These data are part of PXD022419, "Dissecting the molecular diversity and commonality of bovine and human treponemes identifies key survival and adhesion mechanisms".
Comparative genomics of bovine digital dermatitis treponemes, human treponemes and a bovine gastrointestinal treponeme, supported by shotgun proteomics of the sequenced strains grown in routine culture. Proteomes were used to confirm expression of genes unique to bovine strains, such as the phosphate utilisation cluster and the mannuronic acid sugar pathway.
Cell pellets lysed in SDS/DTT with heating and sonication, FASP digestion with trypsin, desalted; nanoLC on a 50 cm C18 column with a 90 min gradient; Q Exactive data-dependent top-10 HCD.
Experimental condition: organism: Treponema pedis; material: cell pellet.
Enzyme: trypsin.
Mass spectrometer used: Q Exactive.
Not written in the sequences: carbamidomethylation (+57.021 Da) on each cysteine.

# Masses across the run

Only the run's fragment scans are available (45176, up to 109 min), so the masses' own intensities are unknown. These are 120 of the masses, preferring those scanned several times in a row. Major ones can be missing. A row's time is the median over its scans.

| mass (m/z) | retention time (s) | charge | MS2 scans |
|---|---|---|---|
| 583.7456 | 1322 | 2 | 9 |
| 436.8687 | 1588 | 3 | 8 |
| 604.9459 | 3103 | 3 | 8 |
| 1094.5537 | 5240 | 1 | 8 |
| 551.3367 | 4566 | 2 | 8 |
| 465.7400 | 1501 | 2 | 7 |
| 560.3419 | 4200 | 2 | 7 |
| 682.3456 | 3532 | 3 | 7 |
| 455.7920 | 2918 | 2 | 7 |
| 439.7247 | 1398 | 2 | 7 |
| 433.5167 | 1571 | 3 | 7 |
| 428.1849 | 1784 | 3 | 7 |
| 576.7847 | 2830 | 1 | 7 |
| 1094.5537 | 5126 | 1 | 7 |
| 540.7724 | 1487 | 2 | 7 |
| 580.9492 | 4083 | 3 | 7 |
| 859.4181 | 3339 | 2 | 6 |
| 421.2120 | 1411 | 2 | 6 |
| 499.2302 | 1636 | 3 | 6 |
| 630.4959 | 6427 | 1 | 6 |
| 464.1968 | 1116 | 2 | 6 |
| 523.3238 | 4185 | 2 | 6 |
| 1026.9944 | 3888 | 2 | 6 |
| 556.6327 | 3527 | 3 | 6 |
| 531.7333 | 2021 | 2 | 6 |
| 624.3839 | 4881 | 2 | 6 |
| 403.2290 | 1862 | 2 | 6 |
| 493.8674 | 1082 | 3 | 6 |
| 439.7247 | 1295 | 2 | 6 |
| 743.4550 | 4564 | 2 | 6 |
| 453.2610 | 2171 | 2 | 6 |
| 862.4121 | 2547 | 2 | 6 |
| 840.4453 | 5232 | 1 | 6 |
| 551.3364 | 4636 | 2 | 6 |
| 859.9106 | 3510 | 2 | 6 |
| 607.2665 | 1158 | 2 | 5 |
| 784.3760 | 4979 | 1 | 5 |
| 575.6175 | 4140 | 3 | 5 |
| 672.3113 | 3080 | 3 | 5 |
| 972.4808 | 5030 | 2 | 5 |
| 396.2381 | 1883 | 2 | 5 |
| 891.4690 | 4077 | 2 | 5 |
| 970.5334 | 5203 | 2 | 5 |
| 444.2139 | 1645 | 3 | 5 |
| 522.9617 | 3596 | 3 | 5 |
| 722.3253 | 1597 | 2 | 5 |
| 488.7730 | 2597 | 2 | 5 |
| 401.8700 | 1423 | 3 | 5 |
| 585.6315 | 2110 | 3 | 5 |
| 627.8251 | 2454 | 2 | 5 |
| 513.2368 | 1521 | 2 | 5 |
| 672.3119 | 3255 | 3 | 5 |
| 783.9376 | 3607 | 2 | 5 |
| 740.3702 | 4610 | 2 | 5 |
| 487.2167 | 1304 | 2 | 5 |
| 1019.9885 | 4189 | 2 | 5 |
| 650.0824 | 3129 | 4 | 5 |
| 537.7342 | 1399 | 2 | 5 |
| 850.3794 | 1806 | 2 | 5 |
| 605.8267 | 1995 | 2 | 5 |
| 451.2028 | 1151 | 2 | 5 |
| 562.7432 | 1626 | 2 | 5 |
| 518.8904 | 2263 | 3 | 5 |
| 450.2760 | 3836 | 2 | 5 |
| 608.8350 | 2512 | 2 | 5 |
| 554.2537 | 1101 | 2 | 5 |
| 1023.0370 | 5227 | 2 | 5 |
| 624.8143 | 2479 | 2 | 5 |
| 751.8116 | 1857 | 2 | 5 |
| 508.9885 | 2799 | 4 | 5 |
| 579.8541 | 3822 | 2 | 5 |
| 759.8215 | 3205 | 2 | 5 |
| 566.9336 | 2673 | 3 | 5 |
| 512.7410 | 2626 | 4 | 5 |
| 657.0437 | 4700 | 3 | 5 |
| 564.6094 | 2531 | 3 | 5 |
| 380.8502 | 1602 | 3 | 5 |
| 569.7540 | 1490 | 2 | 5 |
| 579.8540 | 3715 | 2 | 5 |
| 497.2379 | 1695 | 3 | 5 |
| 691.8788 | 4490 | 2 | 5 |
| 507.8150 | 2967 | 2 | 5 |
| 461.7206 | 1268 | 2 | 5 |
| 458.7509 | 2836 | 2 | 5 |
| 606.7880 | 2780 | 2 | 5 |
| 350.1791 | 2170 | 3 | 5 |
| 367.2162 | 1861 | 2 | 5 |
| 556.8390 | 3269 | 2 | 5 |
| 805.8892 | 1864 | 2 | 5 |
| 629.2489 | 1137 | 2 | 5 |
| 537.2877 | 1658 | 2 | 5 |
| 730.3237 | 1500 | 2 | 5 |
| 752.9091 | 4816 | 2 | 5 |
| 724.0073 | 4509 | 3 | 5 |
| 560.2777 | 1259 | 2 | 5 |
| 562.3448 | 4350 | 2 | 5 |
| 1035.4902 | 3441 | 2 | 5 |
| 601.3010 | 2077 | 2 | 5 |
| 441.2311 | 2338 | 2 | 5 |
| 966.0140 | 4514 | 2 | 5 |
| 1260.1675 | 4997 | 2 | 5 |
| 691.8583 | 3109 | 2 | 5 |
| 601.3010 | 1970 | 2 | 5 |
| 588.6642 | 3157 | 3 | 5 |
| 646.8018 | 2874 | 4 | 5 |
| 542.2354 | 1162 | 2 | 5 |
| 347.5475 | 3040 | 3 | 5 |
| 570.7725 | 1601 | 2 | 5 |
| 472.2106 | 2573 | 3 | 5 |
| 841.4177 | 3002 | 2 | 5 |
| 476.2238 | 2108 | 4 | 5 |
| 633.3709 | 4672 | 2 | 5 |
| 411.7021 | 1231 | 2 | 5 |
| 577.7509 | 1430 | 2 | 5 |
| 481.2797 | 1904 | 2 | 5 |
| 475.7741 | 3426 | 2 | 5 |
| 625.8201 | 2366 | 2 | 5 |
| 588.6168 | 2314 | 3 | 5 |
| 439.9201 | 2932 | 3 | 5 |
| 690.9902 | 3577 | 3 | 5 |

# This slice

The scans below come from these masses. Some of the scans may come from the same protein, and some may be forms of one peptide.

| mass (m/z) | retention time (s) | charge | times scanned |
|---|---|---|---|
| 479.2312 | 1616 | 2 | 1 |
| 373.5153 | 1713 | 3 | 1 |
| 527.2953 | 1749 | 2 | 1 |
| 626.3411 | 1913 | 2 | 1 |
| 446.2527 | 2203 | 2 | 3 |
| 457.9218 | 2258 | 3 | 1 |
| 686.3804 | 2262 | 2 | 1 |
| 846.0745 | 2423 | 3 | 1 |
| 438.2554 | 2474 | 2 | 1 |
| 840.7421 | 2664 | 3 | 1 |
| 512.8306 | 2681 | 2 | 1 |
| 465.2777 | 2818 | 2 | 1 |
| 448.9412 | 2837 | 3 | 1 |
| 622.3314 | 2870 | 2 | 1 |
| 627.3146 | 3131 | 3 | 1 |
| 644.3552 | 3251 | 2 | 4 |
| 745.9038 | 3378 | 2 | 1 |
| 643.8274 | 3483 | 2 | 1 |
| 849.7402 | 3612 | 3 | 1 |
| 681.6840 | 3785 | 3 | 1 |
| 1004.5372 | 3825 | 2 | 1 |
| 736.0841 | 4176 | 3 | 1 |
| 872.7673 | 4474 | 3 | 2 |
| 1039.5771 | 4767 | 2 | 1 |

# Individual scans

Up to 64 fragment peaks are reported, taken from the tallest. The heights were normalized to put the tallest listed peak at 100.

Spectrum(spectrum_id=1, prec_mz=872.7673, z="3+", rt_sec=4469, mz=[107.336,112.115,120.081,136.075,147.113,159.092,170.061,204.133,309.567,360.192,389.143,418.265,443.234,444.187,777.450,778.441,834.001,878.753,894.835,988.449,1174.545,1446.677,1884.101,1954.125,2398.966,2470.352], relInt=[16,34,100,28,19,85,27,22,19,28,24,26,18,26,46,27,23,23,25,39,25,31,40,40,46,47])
Matches:
- WQEISMVFQGAM(+15.99)NSLTPVYTIGK, outside chance
- WQEISM(+15.99)VFQGAMNSLTPVYTIGK, outside chance
The fragments leave the site open.
From: Oligopeptide/dipeptide ABC transporter ATP-binding protein (TPE_2511, S6A1Y3, Treponema pedis), if the peptide is right
Fragment ions for the first candidate: 120.081 = imm(F); 136.075 = imm(Y); 147.113 = y1; 159.092 = imm(W); 204.133 = y2; 360.192 = int. PVY; 418.265 = y4; 444.187 = b3; 777.450 = y7

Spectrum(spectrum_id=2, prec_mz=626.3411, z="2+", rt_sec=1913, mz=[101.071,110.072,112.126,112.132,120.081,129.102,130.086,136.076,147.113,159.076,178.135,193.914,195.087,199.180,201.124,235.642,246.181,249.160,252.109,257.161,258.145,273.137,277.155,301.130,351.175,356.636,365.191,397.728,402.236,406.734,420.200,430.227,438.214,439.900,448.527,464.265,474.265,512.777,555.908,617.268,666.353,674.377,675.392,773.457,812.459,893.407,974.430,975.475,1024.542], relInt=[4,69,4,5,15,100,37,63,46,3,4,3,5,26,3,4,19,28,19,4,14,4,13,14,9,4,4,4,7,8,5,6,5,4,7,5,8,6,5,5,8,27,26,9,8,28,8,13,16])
Matches:
- LYYHTSAGIVK, secure
From: Oligopeptide/dipeptide ABC transporter ATP-binding protein (TPE_2511, S6A1Y3, Treponema pedis)
Fragment ions: 110.072 = imm(H); 129.102 = y1-H2O; 130.086 = y1-NH3; 136.076 = imm(Y); 147.113 = y1; 159.076 = int. SA; 246.181 = y2; 249.160 = a2; 273.137 = int. YH-CO; 277.155 = b2; 301.130 = int. YH; 397.728 = y8-H2O^2+; 406.734 = y8^2+; 438.214 = b8-H2O^2+; 675.392 = y7; 812.459 = y8; 893.407 = b8

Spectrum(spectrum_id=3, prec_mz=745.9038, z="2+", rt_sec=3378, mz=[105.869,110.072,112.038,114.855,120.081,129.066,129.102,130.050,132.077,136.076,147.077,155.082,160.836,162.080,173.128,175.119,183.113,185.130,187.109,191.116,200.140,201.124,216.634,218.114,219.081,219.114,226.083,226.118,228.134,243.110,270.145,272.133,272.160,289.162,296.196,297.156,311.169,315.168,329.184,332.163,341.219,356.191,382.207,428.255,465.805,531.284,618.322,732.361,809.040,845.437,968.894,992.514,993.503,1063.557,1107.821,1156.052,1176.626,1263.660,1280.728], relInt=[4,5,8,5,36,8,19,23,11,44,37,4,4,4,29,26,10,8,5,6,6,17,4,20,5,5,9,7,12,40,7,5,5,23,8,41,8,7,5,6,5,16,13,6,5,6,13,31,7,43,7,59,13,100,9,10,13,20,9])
Matches:
- AGVSIAFINSIENR, secure
From: DNA-binding protein (TPE_0634, S5ZSQ4, Treponema pedis)
Fragment ions: 120.081 = imm(F); 129.066 = b2; 173.128 = int. SI-CO; 175.119 = y1; 183.113 = int. SI-H2O; 185.130 = int. IA; 187.109 = int. VS; 191.116 = int. AF-CO; 200.140 = a3; 201.124 = int. SI; 219.114 = int. AF; 228.134 = b3; 272.133 = y2-NH3; 272.160 = int. SIA; 289.162 = y2; 297.156 = b4-H2O; 315.168 = b4; 428.255 = b5; 531.284 = y4; 618.322 = y5; 732.361 = y6; 845.437 = y7; 992.514 = y8; 1063.557 = y9; 1176.626 = y10; 1263.660 = y11

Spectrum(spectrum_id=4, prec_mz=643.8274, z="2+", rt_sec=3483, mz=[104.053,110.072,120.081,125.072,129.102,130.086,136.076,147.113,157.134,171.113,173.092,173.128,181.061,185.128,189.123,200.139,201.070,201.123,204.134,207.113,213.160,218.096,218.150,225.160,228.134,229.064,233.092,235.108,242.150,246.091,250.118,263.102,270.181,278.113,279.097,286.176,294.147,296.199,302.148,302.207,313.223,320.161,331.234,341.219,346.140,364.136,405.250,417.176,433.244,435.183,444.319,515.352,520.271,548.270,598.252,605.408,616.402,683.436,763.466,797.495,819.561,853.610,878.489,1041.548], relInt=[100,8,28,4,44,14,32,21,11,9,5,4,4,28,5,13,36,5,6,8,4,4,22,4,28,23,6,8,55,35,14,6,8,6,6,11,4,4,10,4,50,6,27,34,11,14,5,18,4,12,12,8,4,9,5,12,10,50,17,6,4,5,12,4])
Matches:
- MNYDFTAILAK, secure
From: DNA-binding protein (TPE_0634, S5ZSQ4, Treponema pedis)
Fragment ions: 104.053 = imm(M); 120.081 = imm(F); 129.102 = y1-H2O; 130.086 = y1-NH3; 136.076 = imm(Y); 147.113 = y1; 200.139 = y2-H2O; 201.123 = y2-NH3; 218.096 = a2; 218.150 = y2; 229.064 = b2-NH3; 246.091 = b2; 286.176 = int. TAI; 302.148 = int. FTA-H2O; 313.223 = y3-H2O; 320.161 = int. FTA; 331.234 = y3; 433.244 = int. FTAI; 444.319 = y4; 515.352 = y5; 616.402 = y6; 763.466 = y7; 878.489 = y8; 1041.548 = y9

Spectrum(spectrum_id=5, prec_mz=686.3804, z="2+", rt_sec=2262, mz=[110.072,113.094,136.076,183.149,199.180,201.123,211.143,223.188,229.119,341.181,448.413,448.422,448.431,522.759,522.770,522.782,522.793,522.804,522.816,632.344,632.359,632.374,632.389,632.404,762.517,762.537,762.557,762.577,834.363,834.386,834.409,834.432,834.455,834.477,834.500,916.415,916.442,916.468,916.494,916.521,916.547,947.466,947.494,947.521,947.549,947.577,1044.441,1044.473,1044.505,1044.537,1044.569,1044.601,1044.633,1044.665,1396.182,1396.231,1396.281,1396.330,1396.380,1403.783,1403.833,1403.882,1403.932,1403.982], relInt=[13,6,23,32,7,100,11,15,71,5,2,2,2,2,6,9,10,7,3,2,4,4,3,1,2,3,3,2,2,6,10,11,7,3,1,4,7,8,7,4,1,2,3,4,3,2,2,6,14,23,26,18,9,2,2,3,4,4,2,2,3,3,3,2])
Matches:
- DIVPLSDSEIRK, probable
From: Oligopeptide/dipeptide ABC transporter ATP-binding protein (TPE_2511, S6A1Y3, Treponema pedis)
Fragment ions: 201.123 = a2; 229.119 = b2; 522.793 = y9^2+; 632.374 = y5; 834.432 = y7; 947.521 = y8; 1044.569 = y9

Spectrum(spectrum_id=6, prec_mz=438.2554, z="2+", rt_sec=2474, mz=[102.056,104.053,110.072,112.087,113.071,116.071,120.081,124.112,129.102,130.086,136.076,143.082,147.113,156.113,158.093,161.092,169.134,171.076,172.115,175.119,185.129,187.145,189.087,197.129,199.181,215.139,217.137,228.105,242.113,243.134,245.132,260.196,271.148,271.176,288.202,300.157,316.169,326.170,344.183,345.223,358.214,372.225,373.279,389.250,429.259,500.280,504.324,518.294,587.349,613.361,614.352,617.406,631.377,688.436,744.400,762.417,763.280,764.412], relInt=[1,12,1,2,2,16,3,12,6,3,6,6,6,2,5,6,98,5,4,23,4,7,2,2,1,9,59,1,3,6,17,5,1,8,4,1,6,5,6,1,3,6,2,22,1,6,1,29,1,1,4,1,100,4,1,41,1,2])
Matches:
- LMLETLR, secure
From: Oligopeptide/dipeptide ABC transporter ATP-binding protein (TPE_2511, S6A1Y3, Treponema pedis)
Fragment ions: 102.056 = imm(E); 104.053 = imm(M); 112.087 = imm(R-NH3); 158.093 = y1-NH3; 175.119 = y1; 187.145 = int. TL-CO; 197.129 = int. TL-H2O; 215.139 = int. TL; 217.137 = a2; 243.134 = int. LE; 245.132 = b2; 271.176 = y2-NH3; 288.202 = y2; 326.170 = int. LET-H2O; 344.183 = int. LET; 358.214 = b3; 372.225 = y3-NH3; 389.250 = y3; 500.280 = y4-H2O; 518.294 = y4; 613.361 = y5-H2O; 614.352 = y5-NH3; 631.377 = y5; 744.400 = y6-H2O; 762.417 = y6

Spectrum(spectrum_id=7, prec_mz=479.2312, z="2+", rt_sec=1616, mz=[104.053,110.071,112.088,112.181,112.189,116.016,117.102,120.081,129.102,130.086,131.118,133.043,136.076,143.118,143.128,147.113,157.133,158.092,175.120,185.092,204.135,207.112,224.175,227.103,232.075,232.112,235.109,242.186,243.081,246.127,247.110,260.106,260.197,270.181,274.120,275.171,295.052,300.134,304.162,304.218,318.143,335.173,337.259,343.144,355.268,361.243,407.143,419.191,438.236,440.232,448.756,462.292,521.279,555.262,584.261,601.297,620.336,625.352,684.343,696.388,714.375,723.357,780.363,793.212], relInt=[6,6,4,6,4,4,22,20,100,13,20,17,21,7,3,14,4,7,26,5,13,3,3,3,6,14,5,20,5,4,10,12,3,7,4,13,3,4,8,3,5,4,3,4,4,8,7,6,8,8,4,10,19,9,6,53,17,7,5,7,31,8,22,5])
Matches:
- ICVM(+15.99)YAGK, probable
From: Oligopeptide/dipeptide ABC transporter ATP-binding protein (TPE_2511, S6A1Y3, Treponema pedis)
Fragment ions: 104.053 = imm(M); 129.102 = y1-H2O; 130.086 = y1-NH3; 133.043 = imm(C(cam)); 136.076 = imm(Y); 147.113 = y1; 204.135 = y2; 246.127 = a2; 274.120 = b2; 275.171 = y3; 438.236 = y4; 620.336 = y6-CH4SO; 684.343 = y6
Likely interfering peptide: VCAYTTLK, charge 2, m/z 478.25; its peaks: 260.106 = b2; 260.197 = y2; 361.243 = y3; 462.292 = y4; 625.352 = y5; 696.388 = y6

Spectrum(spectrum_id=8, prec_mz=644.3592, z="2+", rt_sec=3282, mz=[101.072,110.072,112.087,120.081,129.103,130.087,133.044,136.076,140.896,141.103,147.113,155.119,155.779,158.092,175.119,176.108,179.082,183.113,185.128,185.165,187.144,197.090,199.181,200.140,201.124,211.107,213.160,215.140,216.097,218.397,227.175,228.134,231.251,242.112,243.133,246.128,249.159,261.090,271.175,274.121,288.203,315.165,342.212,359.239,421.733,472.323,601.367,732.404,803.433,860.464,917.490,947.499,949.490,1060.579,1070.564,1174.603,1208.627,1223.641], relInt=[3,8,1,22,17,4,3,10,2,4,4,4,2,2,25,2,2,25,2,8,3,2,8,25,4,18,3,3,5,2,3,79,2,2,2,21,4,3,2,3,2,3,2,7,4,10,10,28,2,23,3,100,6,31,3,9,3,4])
Matches:
- LNISQMELALR, secure
From: DNA-binding protein (TPE_0634, S5ZSQ4, Treponema pedis)
Fragment ions: 101.072 = imm(Q); 112.087 = imm(R-NH3); 158.092 = y1-NH3; 175.119 = y1; 183.113 = int. IS-H2O; 185.128 = int. LA; 200.140 = a2; 201.124 = int. IS; 211.107 = b2-NH3; 215.140 = int. EL-CO; 216.097 = int. SQ; 228.134 = b2; 243.133 = int. EL; 261.090 = int. ME; 271.175 = y2-NH3; 288.203 = y2; 315.165 = int. NIS; 342.212 = y3-NH3; 359.239 = y3; 421.733 = y7-H2O^2+; 472.323 = y4; 601.367 = y5; 732.404 = y6; 860.464 = y7; 947.499 = y8; 1060.579 = y9

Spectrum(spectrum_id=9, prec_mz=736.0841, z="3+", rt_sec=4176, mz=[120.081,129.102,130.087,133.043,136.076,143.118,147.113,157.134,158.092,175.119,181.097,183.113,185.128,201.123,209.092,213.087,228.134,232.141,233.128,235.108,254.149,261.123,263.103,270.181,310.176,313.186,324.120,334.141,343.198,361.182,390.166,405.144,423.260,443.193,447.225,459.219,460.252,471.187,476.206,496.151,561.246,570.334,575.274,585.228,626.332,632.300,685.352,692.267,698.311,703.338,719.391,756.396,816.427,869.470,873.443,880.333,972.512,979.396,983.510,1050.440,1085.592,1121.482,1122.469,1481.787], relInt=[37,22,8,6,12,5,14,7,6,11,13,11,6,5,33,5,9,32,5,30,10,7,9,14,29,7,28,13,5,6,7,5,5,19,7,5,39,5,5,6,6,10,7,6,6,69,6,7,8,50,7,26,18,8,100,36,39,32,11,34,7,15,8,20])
Matches:
- LSAALGVLPYELFLTDDIKK, favoured
From: DNA-binding protein (TPE_0634, S5ZSQ4, Treponema pedis), if the peptide is right
Fragment ions: 120.081 = imm(F); 129.102 = y1-H2O; 130.087 = y1-NH3; 136.076 = imm(Y); 147.113 = y1; 183.113 = b2-H2O; 201.123 = b2; 254.149 = b3-H2O; 343.198 = b4; 719.391 = y6; 1481.787 = y12

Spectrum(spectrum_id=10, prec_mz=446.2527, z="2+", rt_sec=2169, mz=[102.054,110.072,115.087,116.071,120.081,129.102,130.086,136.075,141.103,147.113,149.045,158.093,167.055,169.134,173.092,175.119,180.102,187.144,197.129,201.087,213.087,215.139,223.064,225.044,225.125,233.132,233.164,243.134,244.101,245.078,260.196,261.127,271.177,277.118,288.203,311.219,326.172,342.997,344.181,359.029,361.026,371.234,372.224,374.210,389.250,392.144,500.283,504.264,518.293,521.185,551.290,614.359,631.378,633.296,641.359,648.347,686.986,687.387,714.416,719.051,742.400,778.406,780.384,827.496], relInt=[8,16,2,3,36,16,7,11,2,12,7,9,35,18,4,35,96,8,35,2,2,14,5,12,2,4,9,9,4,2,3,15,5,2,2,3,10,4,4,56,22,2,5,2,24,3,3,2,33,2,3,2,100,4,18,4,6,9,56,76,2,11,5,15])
Relative to scan 6, this peptide measures about 15.99 Da heavier. Shared peaks include that scan's y1, y2, y3, y4 and y5. Moved by the same mass: that scan's b2 to 261.127, b3 to 374.210, y6 to 778.406.
Matches:
- LM(+15.99)LETLR, secure
From: Oligopeptide/dipeptide ABC transporter ATP-binding protein (TPE_2511, S6A1Y3, Treponema pedis)
Fragment ions: 102.054 = imm(E); 158.093 = y1-NH3; 175.119 = y1; 197.129 = b2-CH4SO; 233.132 = a2; 261.127 = b2; 271.177 = y2-NH3; 288.203 = y2; 326.172 = int. LET-H2O; 344.181 = int. LET; 372.224 = y3-NH3; 374.210 = b3; 389.250 = y3; 500.283 = y4-H2O; 518.293 = y4; 614.359 = y5-NH3; 631.378 = y5; 714.416 = y6-CH4SO; 778.406 = y6

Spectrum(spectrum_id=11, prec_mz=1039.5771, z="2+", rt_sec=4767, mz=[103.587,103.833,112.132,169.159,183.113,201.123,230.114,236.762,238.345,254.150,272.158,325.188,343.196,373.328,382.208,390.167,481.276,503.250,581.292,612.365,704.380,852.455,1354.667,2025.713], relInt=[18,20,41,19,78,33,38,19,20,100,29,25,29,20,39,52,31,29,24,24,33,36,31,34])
Matches:
- LSAALGVLPYELFLTDDIK, probable
From: DNA-binding protein (TPE_0634, S5ZSQ4, Treponema pedis)
Fragment ions: 183.113 = b2-H2O; 201.123 = b2; 230.114 = int. SAA; 254.150 = b3-H2O; 272.158 = b3; 325.188 = b4-H2O; 343.196 = b4; 390.167 = int. PYE; 503.250 = int. LPYE; 612.365 = b7; 704.380 = y6

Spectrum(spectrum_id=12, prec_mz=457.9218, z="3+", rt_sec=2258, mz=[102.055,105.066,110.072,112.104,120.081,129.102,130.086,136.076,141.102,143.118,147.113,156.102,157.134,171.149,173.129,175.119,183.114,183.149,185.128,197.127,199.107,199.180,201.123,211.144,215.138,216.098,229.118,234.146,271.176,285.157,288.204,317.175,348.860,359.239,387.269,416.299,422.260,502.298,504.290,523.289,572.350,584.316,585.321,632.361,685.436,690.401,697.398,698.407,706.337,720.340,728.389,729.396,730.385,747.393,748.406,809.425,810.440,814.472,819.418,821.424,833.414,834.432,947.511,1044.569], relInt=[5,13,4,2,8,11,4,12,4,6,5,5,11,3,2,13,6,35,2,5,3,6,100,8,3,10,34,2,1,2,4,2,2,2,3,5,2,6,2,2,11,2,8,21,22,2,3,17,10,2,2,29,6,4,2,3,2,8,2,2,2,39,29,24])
Same neutral mass as scan 5, in a different charge state and at about the same time. Recurring here: that scan's b2, y7, y8 and y9.
Matches:
- DIVPLSDSEIRK, secure
From: Oligopeptide/dipeptide ABC transporter ATP-binding protein (TPE_2511, S6A1Y3, Treponema pedis)
Fragment ions: 102.055 = imm(E); 129.102 = y1-H2O; 130.086 = y1-NH3; 147.113 = y1; 183.149 = int. PL-CO; 197.127 = int. VP; 201.123 = a2; 211.144 = int. PL; 229.118 = b2; 348.860 = y9^3+; 416.299 = y3; 729.396 = y6-H2O; 747.393 = y6; 834.432 = y7; 947.511 = y8; 1044.569 = y9
Likely interfering peptide: VEINVAIR, charge 2, m/z 457.28; its peaks: 175.119 = y1; 288.204 = y2; 359.239 = y3; 572.350 = y5; 685.436 = y6; 814.472 = y7

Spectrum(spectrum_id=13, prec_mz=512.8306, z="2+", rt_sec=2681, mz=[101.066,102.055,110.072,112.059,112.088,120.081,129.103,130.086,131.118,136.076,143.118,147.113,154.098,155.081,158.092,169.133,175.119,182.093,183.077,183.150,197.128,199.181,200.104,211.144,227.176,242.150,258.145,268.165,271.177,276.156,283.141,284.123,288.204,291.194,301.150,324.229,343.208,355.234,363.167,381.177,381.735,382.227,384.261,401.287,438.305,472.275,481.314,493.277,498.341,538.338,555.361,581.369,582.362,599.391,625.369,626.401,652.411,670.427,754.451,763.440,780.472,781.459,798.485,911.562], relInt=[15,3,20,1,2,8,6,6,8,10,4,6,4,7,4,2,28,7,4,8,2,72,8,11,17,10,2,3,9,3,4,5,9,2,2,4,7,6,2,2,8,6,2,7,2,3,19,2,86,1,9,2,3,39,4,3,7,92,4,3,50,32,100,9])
Matches:
- LLQATPLLR, secure
From: Oligopeptide/dipeptide ABC transporter ATP-binding protein (TPE_2511, S6A1Y3, Treponema pedis)
Fragment ions: 112.088 = imm(R-NH3); 158.092 = y1-NH3; 175.119 = y1; 183.150 = int. PL-CO; 199.181 = a2; 200.104 = int. QA; 211.144 = int. PL; 227.176 = b2; 242.150 = int. LQ; 271.177 = y2-NH3; 283.141 = int. QAT-H2O; 288.204 = y2; 291.194 = y5-H2O^2+; 301.150 = int. QAT; 324.229 = int. PLL; 355.234 = b3; 384.261 = y3-NH3; 401.287 = y3; 481.314 = y4-NH3; 498.341 = y4; 582.362 = y5-NH3; 599.391 = y5; 652.411 = y6-H2O; 670.427 = y6; 780.472 = y7-H2O; 781.459 = y7-NH3; 798.485 = y7; 911.562 = y8

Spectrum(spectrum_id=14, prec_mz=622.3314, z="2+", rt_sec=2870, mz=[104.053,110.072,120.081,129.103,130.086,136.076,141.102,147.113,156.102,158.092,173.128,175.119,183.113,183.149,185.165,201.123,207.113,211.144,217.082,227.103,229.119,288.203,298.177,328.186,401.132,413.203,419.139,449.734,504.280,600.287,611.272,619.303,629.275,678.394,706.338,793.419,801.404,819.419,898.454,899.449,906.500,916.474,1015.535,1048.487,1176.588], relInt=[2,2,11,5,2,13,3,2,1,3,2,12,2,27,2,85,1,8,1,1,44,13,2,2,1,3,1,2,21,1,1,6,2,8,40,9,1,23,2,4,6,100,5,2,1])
Relative to scan 12, the neutral mass is about 128.10 Da lighter. The peaks in common include that scan's b2. Moved by the same mass: scan 12's y3 to 288.203 (y2 here), y6 to 619.303 (y5 here), y7 to 706.338 (y6 here), y8 to 819.419 (y7 here), y9 to 916.474 (y8 here).
Matches:
- DIVPLSDSEIR, secure
From: Oligopeptide/dipeptide ABC transporter ATP-binding protein (TPE_2511, S6A1Y3, Treponema pedis)
Fragment ions: 158.092 = y1-NH3; 175.119 = y1; 183.149 = int. PL-CO; 201.123 = a2; 211.144 = int. PL; 217.082 = int. SE; 229.119 = b2; 288.203 = y2; 298.177 = int. PLS; 328.186 = b3; 413.203 = int. PLSD; 419.139 = int. SDSE; 449.734 = y8-H2O^2+; 504.280 = y4; 619.303 = y5; 629.275 = int. PLSDSE; 706.338 = y6; 801.404 = y7-H2O; 819.419 = y7; 898.454 = y8-H2O; 899.449 = y8-NH3; 916.474 = y8; 1015.535 = y9

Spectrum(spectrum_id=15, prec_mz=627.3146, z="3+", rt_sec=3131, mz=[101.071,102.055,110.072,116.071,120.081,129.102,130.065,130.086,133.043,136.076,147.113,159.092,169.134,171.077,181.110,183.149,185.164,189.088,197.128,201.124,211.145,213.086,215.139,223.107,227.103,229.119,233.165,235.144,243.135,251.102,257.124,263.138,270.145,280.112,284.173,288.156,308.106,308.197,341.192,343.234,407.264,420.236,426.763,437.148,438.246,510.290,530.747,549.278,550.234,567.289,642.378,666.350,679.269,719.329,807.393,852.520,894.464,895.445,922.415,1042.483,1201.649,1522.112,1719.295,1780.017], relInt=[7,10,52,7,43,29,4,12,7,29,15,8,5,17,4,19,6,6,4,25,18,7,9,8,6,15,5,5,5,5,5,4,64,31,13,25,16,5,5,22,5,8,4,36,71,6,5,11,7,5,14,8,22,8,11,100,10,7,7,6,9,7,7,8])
Matches:
- CFELEPPLVEVEPGHK, secure
From: Oligopeptide/dipeptide ABC transporter ATP-binding protein (TPE_2511, S6A1Y3, Treponema pedis)
Fragment ions: 102.055 = imm(E); 110.072 = imm(H); 120.081 = imm(F); 129.102 = y1-H2O; 130.086 = y1-NH3; 133.043 = a1; 147.113 = y1; 280.112 = a2; 284.173 = y2; 308.106 = b2; 308.197 = int. PPL; 341.192 = y3; 407.264 = int. PPLV; 420.236 = y4-H2O; 437.148 = b3; 438.246 = y4; 549.278 = y5-H2O; 550.234 = b4; 567.289 = y5; 666.350 = y6; 679.269 = b5; 894.464 = y8; 1201.649 = y11

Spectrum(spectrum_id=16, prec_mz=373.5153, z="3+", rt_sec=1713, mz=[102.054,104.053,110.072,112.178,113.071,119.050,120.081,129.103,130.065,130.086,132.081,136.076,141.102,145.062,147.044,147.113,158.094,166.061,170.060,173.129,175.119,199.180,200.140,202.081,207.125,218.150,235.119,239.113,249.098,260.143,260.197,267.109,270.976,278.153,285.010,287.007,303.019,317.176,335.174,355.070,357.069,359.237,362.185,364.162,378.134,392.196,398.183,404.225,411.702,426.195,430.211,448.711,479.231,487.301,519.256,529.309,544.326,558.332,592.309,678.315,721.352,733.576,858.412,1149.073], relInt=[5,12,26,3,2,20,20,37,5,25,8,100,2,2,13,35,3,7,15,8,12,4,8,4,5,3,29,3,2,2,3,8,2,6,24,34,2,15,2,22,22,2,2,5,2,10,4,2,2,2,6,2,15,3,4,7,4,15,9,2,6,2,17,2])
Matches:
- YPHELSGGMK, secure
From: Oligopeptide/dipeptide ABC transporter ATP-binding protein (TPE_2511, S6A1Y3, Treponema pedis)
Fragment ions: 102.054 = imm(E); 104.053 = imm(M); 110.072 = imm(H); 129.103 = y1-H2O; 130.086 = y1-NH3; 136.076 = imm(Y); 147.113 = y1; 202.081 = int. SGG; 260.143 = y2-H2O; 278.153 = y2; 335.174 = y3; 364.162 = int. PHE; 392.196 = y4; 398.183 = b3; 479.231 = y5; 592.309 = y6; 721.352 = y7; 858.412 = y8

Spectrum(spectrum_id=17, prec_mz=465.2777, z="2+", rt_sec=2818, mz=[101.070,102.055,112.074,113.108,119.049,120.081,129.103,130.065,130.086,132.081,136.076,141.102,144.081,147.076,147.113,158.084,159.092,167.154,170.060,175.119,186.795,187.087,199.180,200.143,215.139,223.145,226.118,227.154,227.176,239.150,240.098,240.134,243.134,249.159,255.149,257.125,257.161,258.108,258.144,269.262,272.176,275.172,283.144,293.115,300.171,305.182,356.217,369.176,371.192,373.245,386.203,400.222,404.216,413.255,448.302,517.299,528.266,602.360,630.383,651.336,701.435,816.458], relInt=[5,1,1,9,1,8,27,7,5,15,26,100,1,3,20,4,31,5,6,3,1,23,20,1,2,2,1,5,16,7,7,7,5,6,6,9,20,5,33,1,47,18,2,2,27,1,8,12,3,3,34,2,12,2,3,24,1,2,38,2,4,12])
Matches:
- LWLIEQK, secure
From: Pyruvate, phosphate dikinase (HMPREF9195_01616, A0AA87NSD1, Treponema medium)
Fragment ions: 101.070 = imm(Q); 102.055 = imm(E); 129.103 = y1-H2O; 130.086 = y1-NH3; 147.113 = y1; 159.092 = imm(W); 199.180 = int. LI-CO; 215.139 = int. IE-CO; 227.176 = int. LI; 240.098 = int. EQ-H2O; 243.134 = int. IE; 257.161 = y2-H2O; 258.108 = int. EQ; 258.144 = y2-NH3; 272.176 = a2; 275.172 = y2; 300.171 = b2; 356.217 = int. LIE; 371.192 = int. IEQ; 386.203 = y3-H2O; 400.222 = y6-NH3^2+; 404.216 = y3; 413.255 = b3; 517.299 = y4; 630.383 = y5; 816.458 = y6

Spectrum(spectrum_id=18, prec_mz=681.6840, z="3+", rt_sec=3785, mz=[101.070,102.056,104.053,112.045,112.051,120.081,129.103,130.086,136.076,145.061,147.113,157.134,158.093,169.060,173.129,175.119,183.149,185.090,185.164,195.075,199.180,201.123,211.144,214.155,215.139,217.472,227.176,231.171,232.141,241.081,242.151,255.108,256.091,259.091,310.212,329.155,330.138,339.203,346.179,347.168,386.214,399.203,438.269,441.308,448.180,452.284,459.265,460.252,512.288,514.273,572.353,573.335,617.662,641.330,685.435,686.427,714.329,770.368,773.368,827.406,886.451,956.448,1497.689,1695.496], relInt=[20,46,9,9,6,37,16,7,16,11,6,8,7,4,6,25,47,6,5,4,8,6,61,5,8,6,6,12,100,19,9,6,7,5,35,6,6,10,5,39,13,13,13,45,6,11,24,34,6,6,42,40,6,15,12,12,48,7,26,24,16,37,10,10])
Matches:
- MPSPPGFIEEGSQIIIN(+0.98)GR, probable
From: Oligopeptide/dipeptide ABC transporter ATP-binding protein (TPE_2511, S6A1Y3, Treponema pedis)
Fragment ions: 101.070 = imm(Q); 102.056 = imm(E); 104.053 = imm(M); 120.081 = imm(F); 158.093 = y1-NH3; 175.119 = y1; 232.141 = y2; 329.155 = y3-H2O; 330.138 = y3-NH3; 347.168 = y3; 399.203 = int. PPGF; 460.252 = y4; 512.288 = int. PPGFI; 573.335 = y5; 641.330 = int. PPGFIE; 686.427 = y6; 714.329 = b7; 827.406 = b8; 956.448 = b9

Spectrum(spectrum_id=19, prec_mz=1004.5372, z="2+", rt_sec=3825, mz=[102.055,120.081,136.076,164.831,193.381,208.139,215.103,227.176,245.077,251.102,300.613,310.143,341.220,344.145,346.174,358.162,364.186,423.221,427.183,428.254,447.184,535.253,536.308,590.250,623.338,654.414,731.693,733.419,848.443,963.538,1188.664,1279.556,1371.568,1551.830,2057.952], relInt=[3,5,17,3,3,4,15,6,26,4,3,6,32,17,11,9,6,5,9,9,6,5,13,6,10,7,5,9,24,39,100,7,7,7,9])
Matches:
- VDELSYIPGAPPDLISPPK, probable
From: Oligopeptide/dipeptide ABC transporter ATP-binding protein (TPE_2511, S6A1Y3, Treponema pedis)
Fragment ions: 102.055 = imm(E); 136.076 = imm(Y); 215.103 = b2; 227.176 = int. LI; 245.077 = int. DE; 251.102 = int. SY; 310.143 = int. PPD; 341.220 = y3; 344.145 = b3; 346.174 = int. LSY-H2O; 358.162 = int. DEL; 364.186 = int. LSY; 423.221 = int. PPDL; 428.254 = y4; 535.253 = int. PGAPPD; 536.308 = int. PPDLI; 623.338 = int. PPDLIS; 654.414 = y6; 963.538 = y9; 1188.664 = y12; 1551.830 = y15

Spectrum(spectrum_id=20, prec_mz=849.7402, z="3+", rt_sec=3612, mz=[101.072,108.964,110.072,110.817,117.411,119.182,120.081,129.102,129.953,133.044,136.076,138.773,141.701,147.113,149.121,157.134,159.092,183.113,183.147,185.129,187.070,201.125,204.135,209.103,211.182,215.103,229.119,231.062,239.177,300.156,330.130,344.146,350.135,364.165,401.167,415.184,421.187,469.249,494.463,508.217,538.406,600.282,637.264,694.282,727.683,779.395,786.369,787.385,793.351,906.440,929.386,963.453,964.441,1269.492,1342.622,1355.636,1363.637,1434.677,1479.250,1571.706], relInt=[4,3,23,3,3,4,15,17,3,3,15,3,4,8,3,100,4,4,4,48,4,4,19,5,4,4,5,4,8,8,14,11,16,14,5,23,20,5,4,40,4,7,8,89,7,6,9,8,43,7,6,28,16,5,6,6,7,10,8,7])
Matches:
- LDNISFDLHEGETLGLVGESGCGK, secure
From: a variant or close relative of Oligopeptide/dipeptide ABC transporter ATP-binding protein (TPE_2511, S6A1Y3, Treponema pedis)
Fragment ions: 110.072 = imm(H); 120.081 = imm(F); 129.102 = y1-H2O; 133.044 = imm(C(cam)); 147.113 = y1; 187.070 = int. EG; 201.125 = a2; 204.135 = y2; 229.119 = b2; 350.135 = int. SFD; 364.165 = y3; 421.187 = y4; 508.217 = y5; 637.264 = y6; 694.282 = y7; 793.351 = y8; 906.440 = y9; 963.453 = y10

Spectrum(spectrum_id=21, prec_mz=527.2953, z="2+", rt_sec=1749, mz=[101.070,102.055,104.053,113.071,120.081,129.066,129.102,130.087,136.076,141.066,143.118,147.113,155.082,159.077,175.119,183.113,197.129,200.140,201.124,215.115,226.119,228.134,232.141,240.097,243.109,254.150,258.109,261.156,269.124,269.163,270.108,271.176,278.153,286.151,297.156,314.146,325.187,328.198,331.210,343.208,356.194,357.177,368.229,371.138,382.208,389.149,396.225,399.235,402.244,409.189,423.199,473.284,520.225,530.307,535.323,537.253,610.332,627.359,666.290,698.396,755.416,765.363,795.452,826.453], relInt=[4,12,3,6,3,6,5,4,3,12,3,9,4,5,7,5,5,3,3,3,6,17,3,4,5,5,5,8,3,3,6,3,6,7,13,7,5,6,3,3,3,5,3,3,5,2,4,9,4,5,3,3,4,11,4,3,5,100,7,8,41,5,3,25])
Matches:
- GGIAGAPGAAVGR, secure
From: Pyruvate, phosphate dikinase (HMPREF9195_01616, A0AA87NSD1, Treponema medium)
Fragment ions: 101.070 = int. AG-CO; 129.066 = int. AG; 155.082 = int. PG; 175.119 = y1; 200.140 = a3; 215.115 = y2-NH3; 226.119 = int. GAP; 228.134 = b3; 232.141 = y2; 297.156 = int. AGAP; 328.198 = a5; 331.210 = y3; 356.194 = b5; 396.225 = int. PGAAV; 402.244 = y4; 473.284 = y5; 530.307 = y6; 610.332 = y7-NH3; 627.359 = y7; 698.396 = y8; 755.416 = y9; 826.453 = y10

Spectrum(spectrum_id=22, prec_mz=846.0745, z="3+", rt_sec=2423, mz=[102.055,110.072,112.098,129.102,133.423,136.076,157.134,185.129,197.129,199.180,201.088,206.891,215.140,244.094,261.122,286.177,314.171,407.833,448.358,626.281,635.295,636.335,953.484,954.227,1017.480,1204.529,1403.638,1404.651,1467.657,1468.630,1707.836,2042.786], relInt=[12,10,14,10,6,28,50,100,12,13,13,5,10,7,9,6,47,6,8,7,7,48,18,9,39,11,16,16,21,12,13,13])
Matches:
- IAELGTNEQIYGTEPM(+15.99)HPYTQK, uncertain
From: Oligopeptide/dipeptide ABC transporter ATP-binding protein (TPE_2511, S6A1Y3, Treponema pedis), if the peptide is right
Fragment ions: 102.055 = imm(E); 110.072 = imm(H); 129.102 = y1-H2O; 136.076 = imm(Y); 157.134 = a2; 185.129 = b2; 201.088 = int. AE; 244.094 = int. NE; 261.122 = int. PY; 286.177 = a3; 314.171 = b3; 636.335 = y5; 953.484 = y8-CH4SO; 1017.480 = y8; 1467.657 = y12

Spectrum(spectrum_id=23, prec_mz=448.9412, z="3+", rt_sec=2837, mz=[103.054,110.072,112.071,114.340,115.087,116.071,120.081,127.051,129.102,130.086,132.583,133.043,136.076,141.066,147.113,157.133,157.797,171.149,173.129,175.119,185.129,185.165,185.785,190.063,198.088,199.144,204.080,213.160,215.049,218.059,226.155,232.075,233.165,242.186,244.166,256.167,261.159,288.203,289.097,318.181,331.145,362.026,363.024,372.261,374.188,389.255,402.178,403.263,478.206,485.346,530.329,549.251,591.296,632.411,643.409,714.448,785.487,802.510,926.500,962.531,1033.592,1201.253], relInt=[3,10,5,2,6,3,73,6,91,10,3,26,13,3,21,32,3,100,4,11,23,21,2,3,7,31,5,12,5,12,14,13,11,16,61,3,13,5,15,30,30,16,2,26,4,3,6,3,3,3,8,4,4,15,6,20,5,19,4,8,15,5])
Matches:
- VVIACGLFLKPK, secure
From: Oligopeptide/dipeptide ABC transporter ATP-binding protein (TPE_2511, S6A1Y3, Treponema pedis)
Fragment ions: 120.081 = imm(F); 129.102 = y1-H2O; 130.086 = y1-NH3; 133.043 = imm(C(cam)); 147.113 = y1; 157.133 = int. IA-CO; 171.149 = a2; 185.129 = int. IA; 185.165 = int. VI-CO; 190.063 = int. CG-CO; 199.144 = b2; 204.080 = int. AC-CO; 213.160 = int. VI; 218.059 = int. CG; 226.155 = y2-H2O; 232.075 = int. AC; 233.165 = int. LF-CO; 242.186 = int. LK; 244.166 = y2; 261.159 = int. LF; 289.097 = int. ACG; 318.181 = int. GLF; 331.145 = int. CGL; 372.261 = y3; 389.255 = int. FLK; 402.178 = int. IACG; 485.346 = y4; 632.411 = y5; 785.487 = y7-NH3; 802.510 = y7; 1033.592 = y9

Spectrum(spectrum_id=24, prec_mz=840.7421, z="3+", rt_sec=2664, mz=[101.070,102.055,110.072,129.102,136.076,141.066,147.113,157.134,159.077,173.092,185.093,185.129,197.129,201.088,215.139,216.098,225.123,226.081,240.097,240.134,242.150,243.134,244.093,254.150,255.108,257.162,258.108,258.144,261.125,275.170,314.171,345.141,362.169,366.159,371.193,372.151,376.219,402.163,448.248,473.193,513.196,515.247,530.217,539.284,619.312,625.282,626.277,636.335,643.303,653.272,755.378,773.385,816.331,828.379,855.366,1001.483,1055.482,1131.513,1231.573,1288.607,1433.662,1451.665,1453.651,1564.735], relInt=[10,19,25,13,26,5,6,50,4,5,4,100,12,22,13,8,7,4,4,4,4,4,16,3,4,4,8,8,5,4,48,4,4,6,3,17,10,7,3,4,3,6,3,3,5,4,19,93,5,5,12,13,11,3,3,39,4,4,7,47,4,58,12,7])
Matches:
- IAELGTNEQIYGTEPMHPYTQK, secure
From: Oligopeptide/dipeptide ABC transporter ATP-binding protein (TPE_2511, S6A1Y3, Treponema pedis)
Fragment ions: 101.070 = imm(Q); 102.055 = imm(E); 110.072 = imm(H); 129.102 = y1-H2O; 136.076 = imm(Y); 141.066 = int. GT-H2O; 147.113 = y1; 157.134 = a2; 159.077 = int. GT; 173.092 = int. AE-CO; 185.129 = b2; 201.088 = int. AE; 215.139 = int. EL-CO; 216.098 = int. TN; 225.123 = int. EL-H2O; 226.081 = int. NE-H2O; 240.097 = int. EQ-H2O; 242.150 = int. QI; 243.134 = int. EL; 244.093 = int. NE; 257.162 = y2-H2O; 258.108 = int. EQ; 258.144 = y2-NH3; 261.125 = int. PY; 275.170 = y2; 314.171 = b3; 345.141 = int. TNE; 362.169 = int. PYT; 366.159 = int. PMH; 371.193 = int. EQI; 372.151 = int. NEQ; 376.219 = y3; 402.163 = int. GTNE; 539.284 = y4; 619.312 = y5-NH3; 626.277 = int. PMHPY; 636.335 = y5; 755.378 = y6-H2O; 773.385 = y6; 1001.483 = y8; 1231.573 = y10; 1288.607 = y11; 1433.662 = y12-H2O; 1451.665 = y12; 1564.735 = y13

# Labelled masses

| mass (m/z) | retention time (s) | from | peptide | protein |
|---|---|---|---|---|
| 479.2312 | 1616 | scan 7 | ICVM(+15.99)YAGK | Oligopeptide/dipeptide ABC transporter ATP-binding protein (S6A1Y3) |
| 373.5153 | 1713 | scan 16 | YPHELSGGMK | Oligopeptide/dipeptide ABC transporter ATP-binding protein (S6A1Y3) |
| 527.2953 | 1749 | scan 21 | GGIAGAPGAAVGR | Pyruvate, phosphate dikinase (A0AA87NSD1) |
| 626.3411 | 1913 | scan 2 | LYYHTSAGIVK | Oligopeptide/dipeptide ABC transporter ATP-binding protein (S6A1Y3) |
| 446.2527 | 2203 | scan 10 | LM(+15.99)LETLR | Oligopeptide/dipeptide ABC transporter ATP-binding protein (S6A1Y3) |
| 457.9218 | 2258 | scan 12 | DIVPLSDSEIRK | Oligopeptide/dipeptide ABC transporter ATP-binding protein (S6A1Y3) |
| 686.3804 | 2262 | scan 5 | DIVPLSDSEIRK | Oligopeptide/dipeptide ABC transporter ATP-binding protein (S6A1Y3) |
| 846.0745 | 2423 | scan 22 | IAELGTNEQIYGTEPM(+15.99)HPYTQK (uncertain) | Oligopeptide/dipeptide ABC transporter ATP-binding protein (S6A1Y3), if the peptide is right |
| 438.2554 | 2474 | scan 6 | LMLETLR | Oligopeptide/dipeptide ABC transporter ATP-binding protein (S6A1Y3) |
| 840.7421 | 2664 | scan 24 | IAELGTNEQIYGTEPMHPYTQK | Oligopeptide/dipeptide ABC transporter ATP-binding protein (S6A1Y3) |
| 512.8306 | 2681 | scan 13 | LLQATPLLR | Oligopeptide/dipeptide ABC transporter ATP-binding protein (S6A1Y3) |
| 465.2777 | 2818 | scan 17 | LWLIEQK | Pyruvate, phosphate dikinase (A0AA87NSD1) |
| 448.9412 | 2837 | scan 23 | VVIACGLFLKPK | Oligopeptide/dipeptide ABC transporter ATP-binding protein (S6A1Y3) |
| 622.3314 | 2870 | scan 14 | DIVPLSDSEIR | Oligopeptide/dipeptide ABC transporter ATP-binding protein (S6A1Y3) |
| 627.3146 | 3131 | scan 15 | CFELEPPLVEVEPGHK | Oligopeptide/dipeptide ABC transporter ATP-binding protein (S6A1Y3) |
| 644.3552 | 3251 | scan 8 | LNISQMELALR | DNA-binding protein (S5ZSQ4) |
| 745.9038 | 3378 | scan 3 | AGVSIAFINSIENR | DNA-binding protein (S5ZSQ4) |
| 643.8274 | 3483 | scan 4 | MNYDFTAILAK | DNA-binding protein (S5ZSQ4) |
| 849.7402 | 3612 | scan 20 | LDNISFDLHEGETLGLVGESGCGK | a variant or close relative of Oligopeptide/dipeptide ABC transporter ATP-binding protein (S6A1Y3) |
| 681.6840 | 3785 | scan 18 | MPSPPGFIEEGSQIIIN(+0.98)GR | Oligopeptide/dipeptide ABC transporter ATP-binding protein (S6A1Y3) |
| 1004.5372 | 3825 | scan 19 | VDELSYIPGAPPDLISPPK | Oligopeptide/dipeptide ABC transporter ATP-binding protein (S6A1Y3) |
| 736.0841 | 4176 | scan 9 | LSAALGVLPYELFLTDDIKK (uncertain) | DNA-binding protein (S5ZSQ4), if the peptide is right |
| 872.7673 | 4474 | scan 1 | WQEISMVFQGAM(+15.99)NSLTPVYTIGK (only a guess) | Oligopeptide/dipeptide ABC transporter ATP-binding protein (S6A1Y3), if the peptide is right |
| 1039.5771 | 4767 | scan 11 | LSAALGVLPYELFLTDDIK | DNA-binding protein (S5ZSQ4) |

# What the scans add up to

- Scans 2, 5, 6, 7, 10, 12, 13, 14, 15, 16, 18, 19, 20, 23 and 24: 13 peptides of Oligopeptide/dipeptide ABC transporter ATP-binding protein (TPE_2511, S6A1Y3, Treponema pedis) or of its close relatives. Scans 1 and 22 may belong here too.
- Scans 3, 4, 8 and 11: 4 peptides of DNA-binding protein (TPE_0634, S5ZSQ4, Treponema pedis). These scans cover residues 1-11, 20-44 and 56-74 of its 110 residues. Scan 9 may belong here too.
- Scans 17 and 21: 2 peptides of Pyruvate, phosphate dikinase (HMPREF9195_01616, A0AA87NSD1, Treponema medium). These scans cover residues 311-317 and 375-387 of its 892 residues.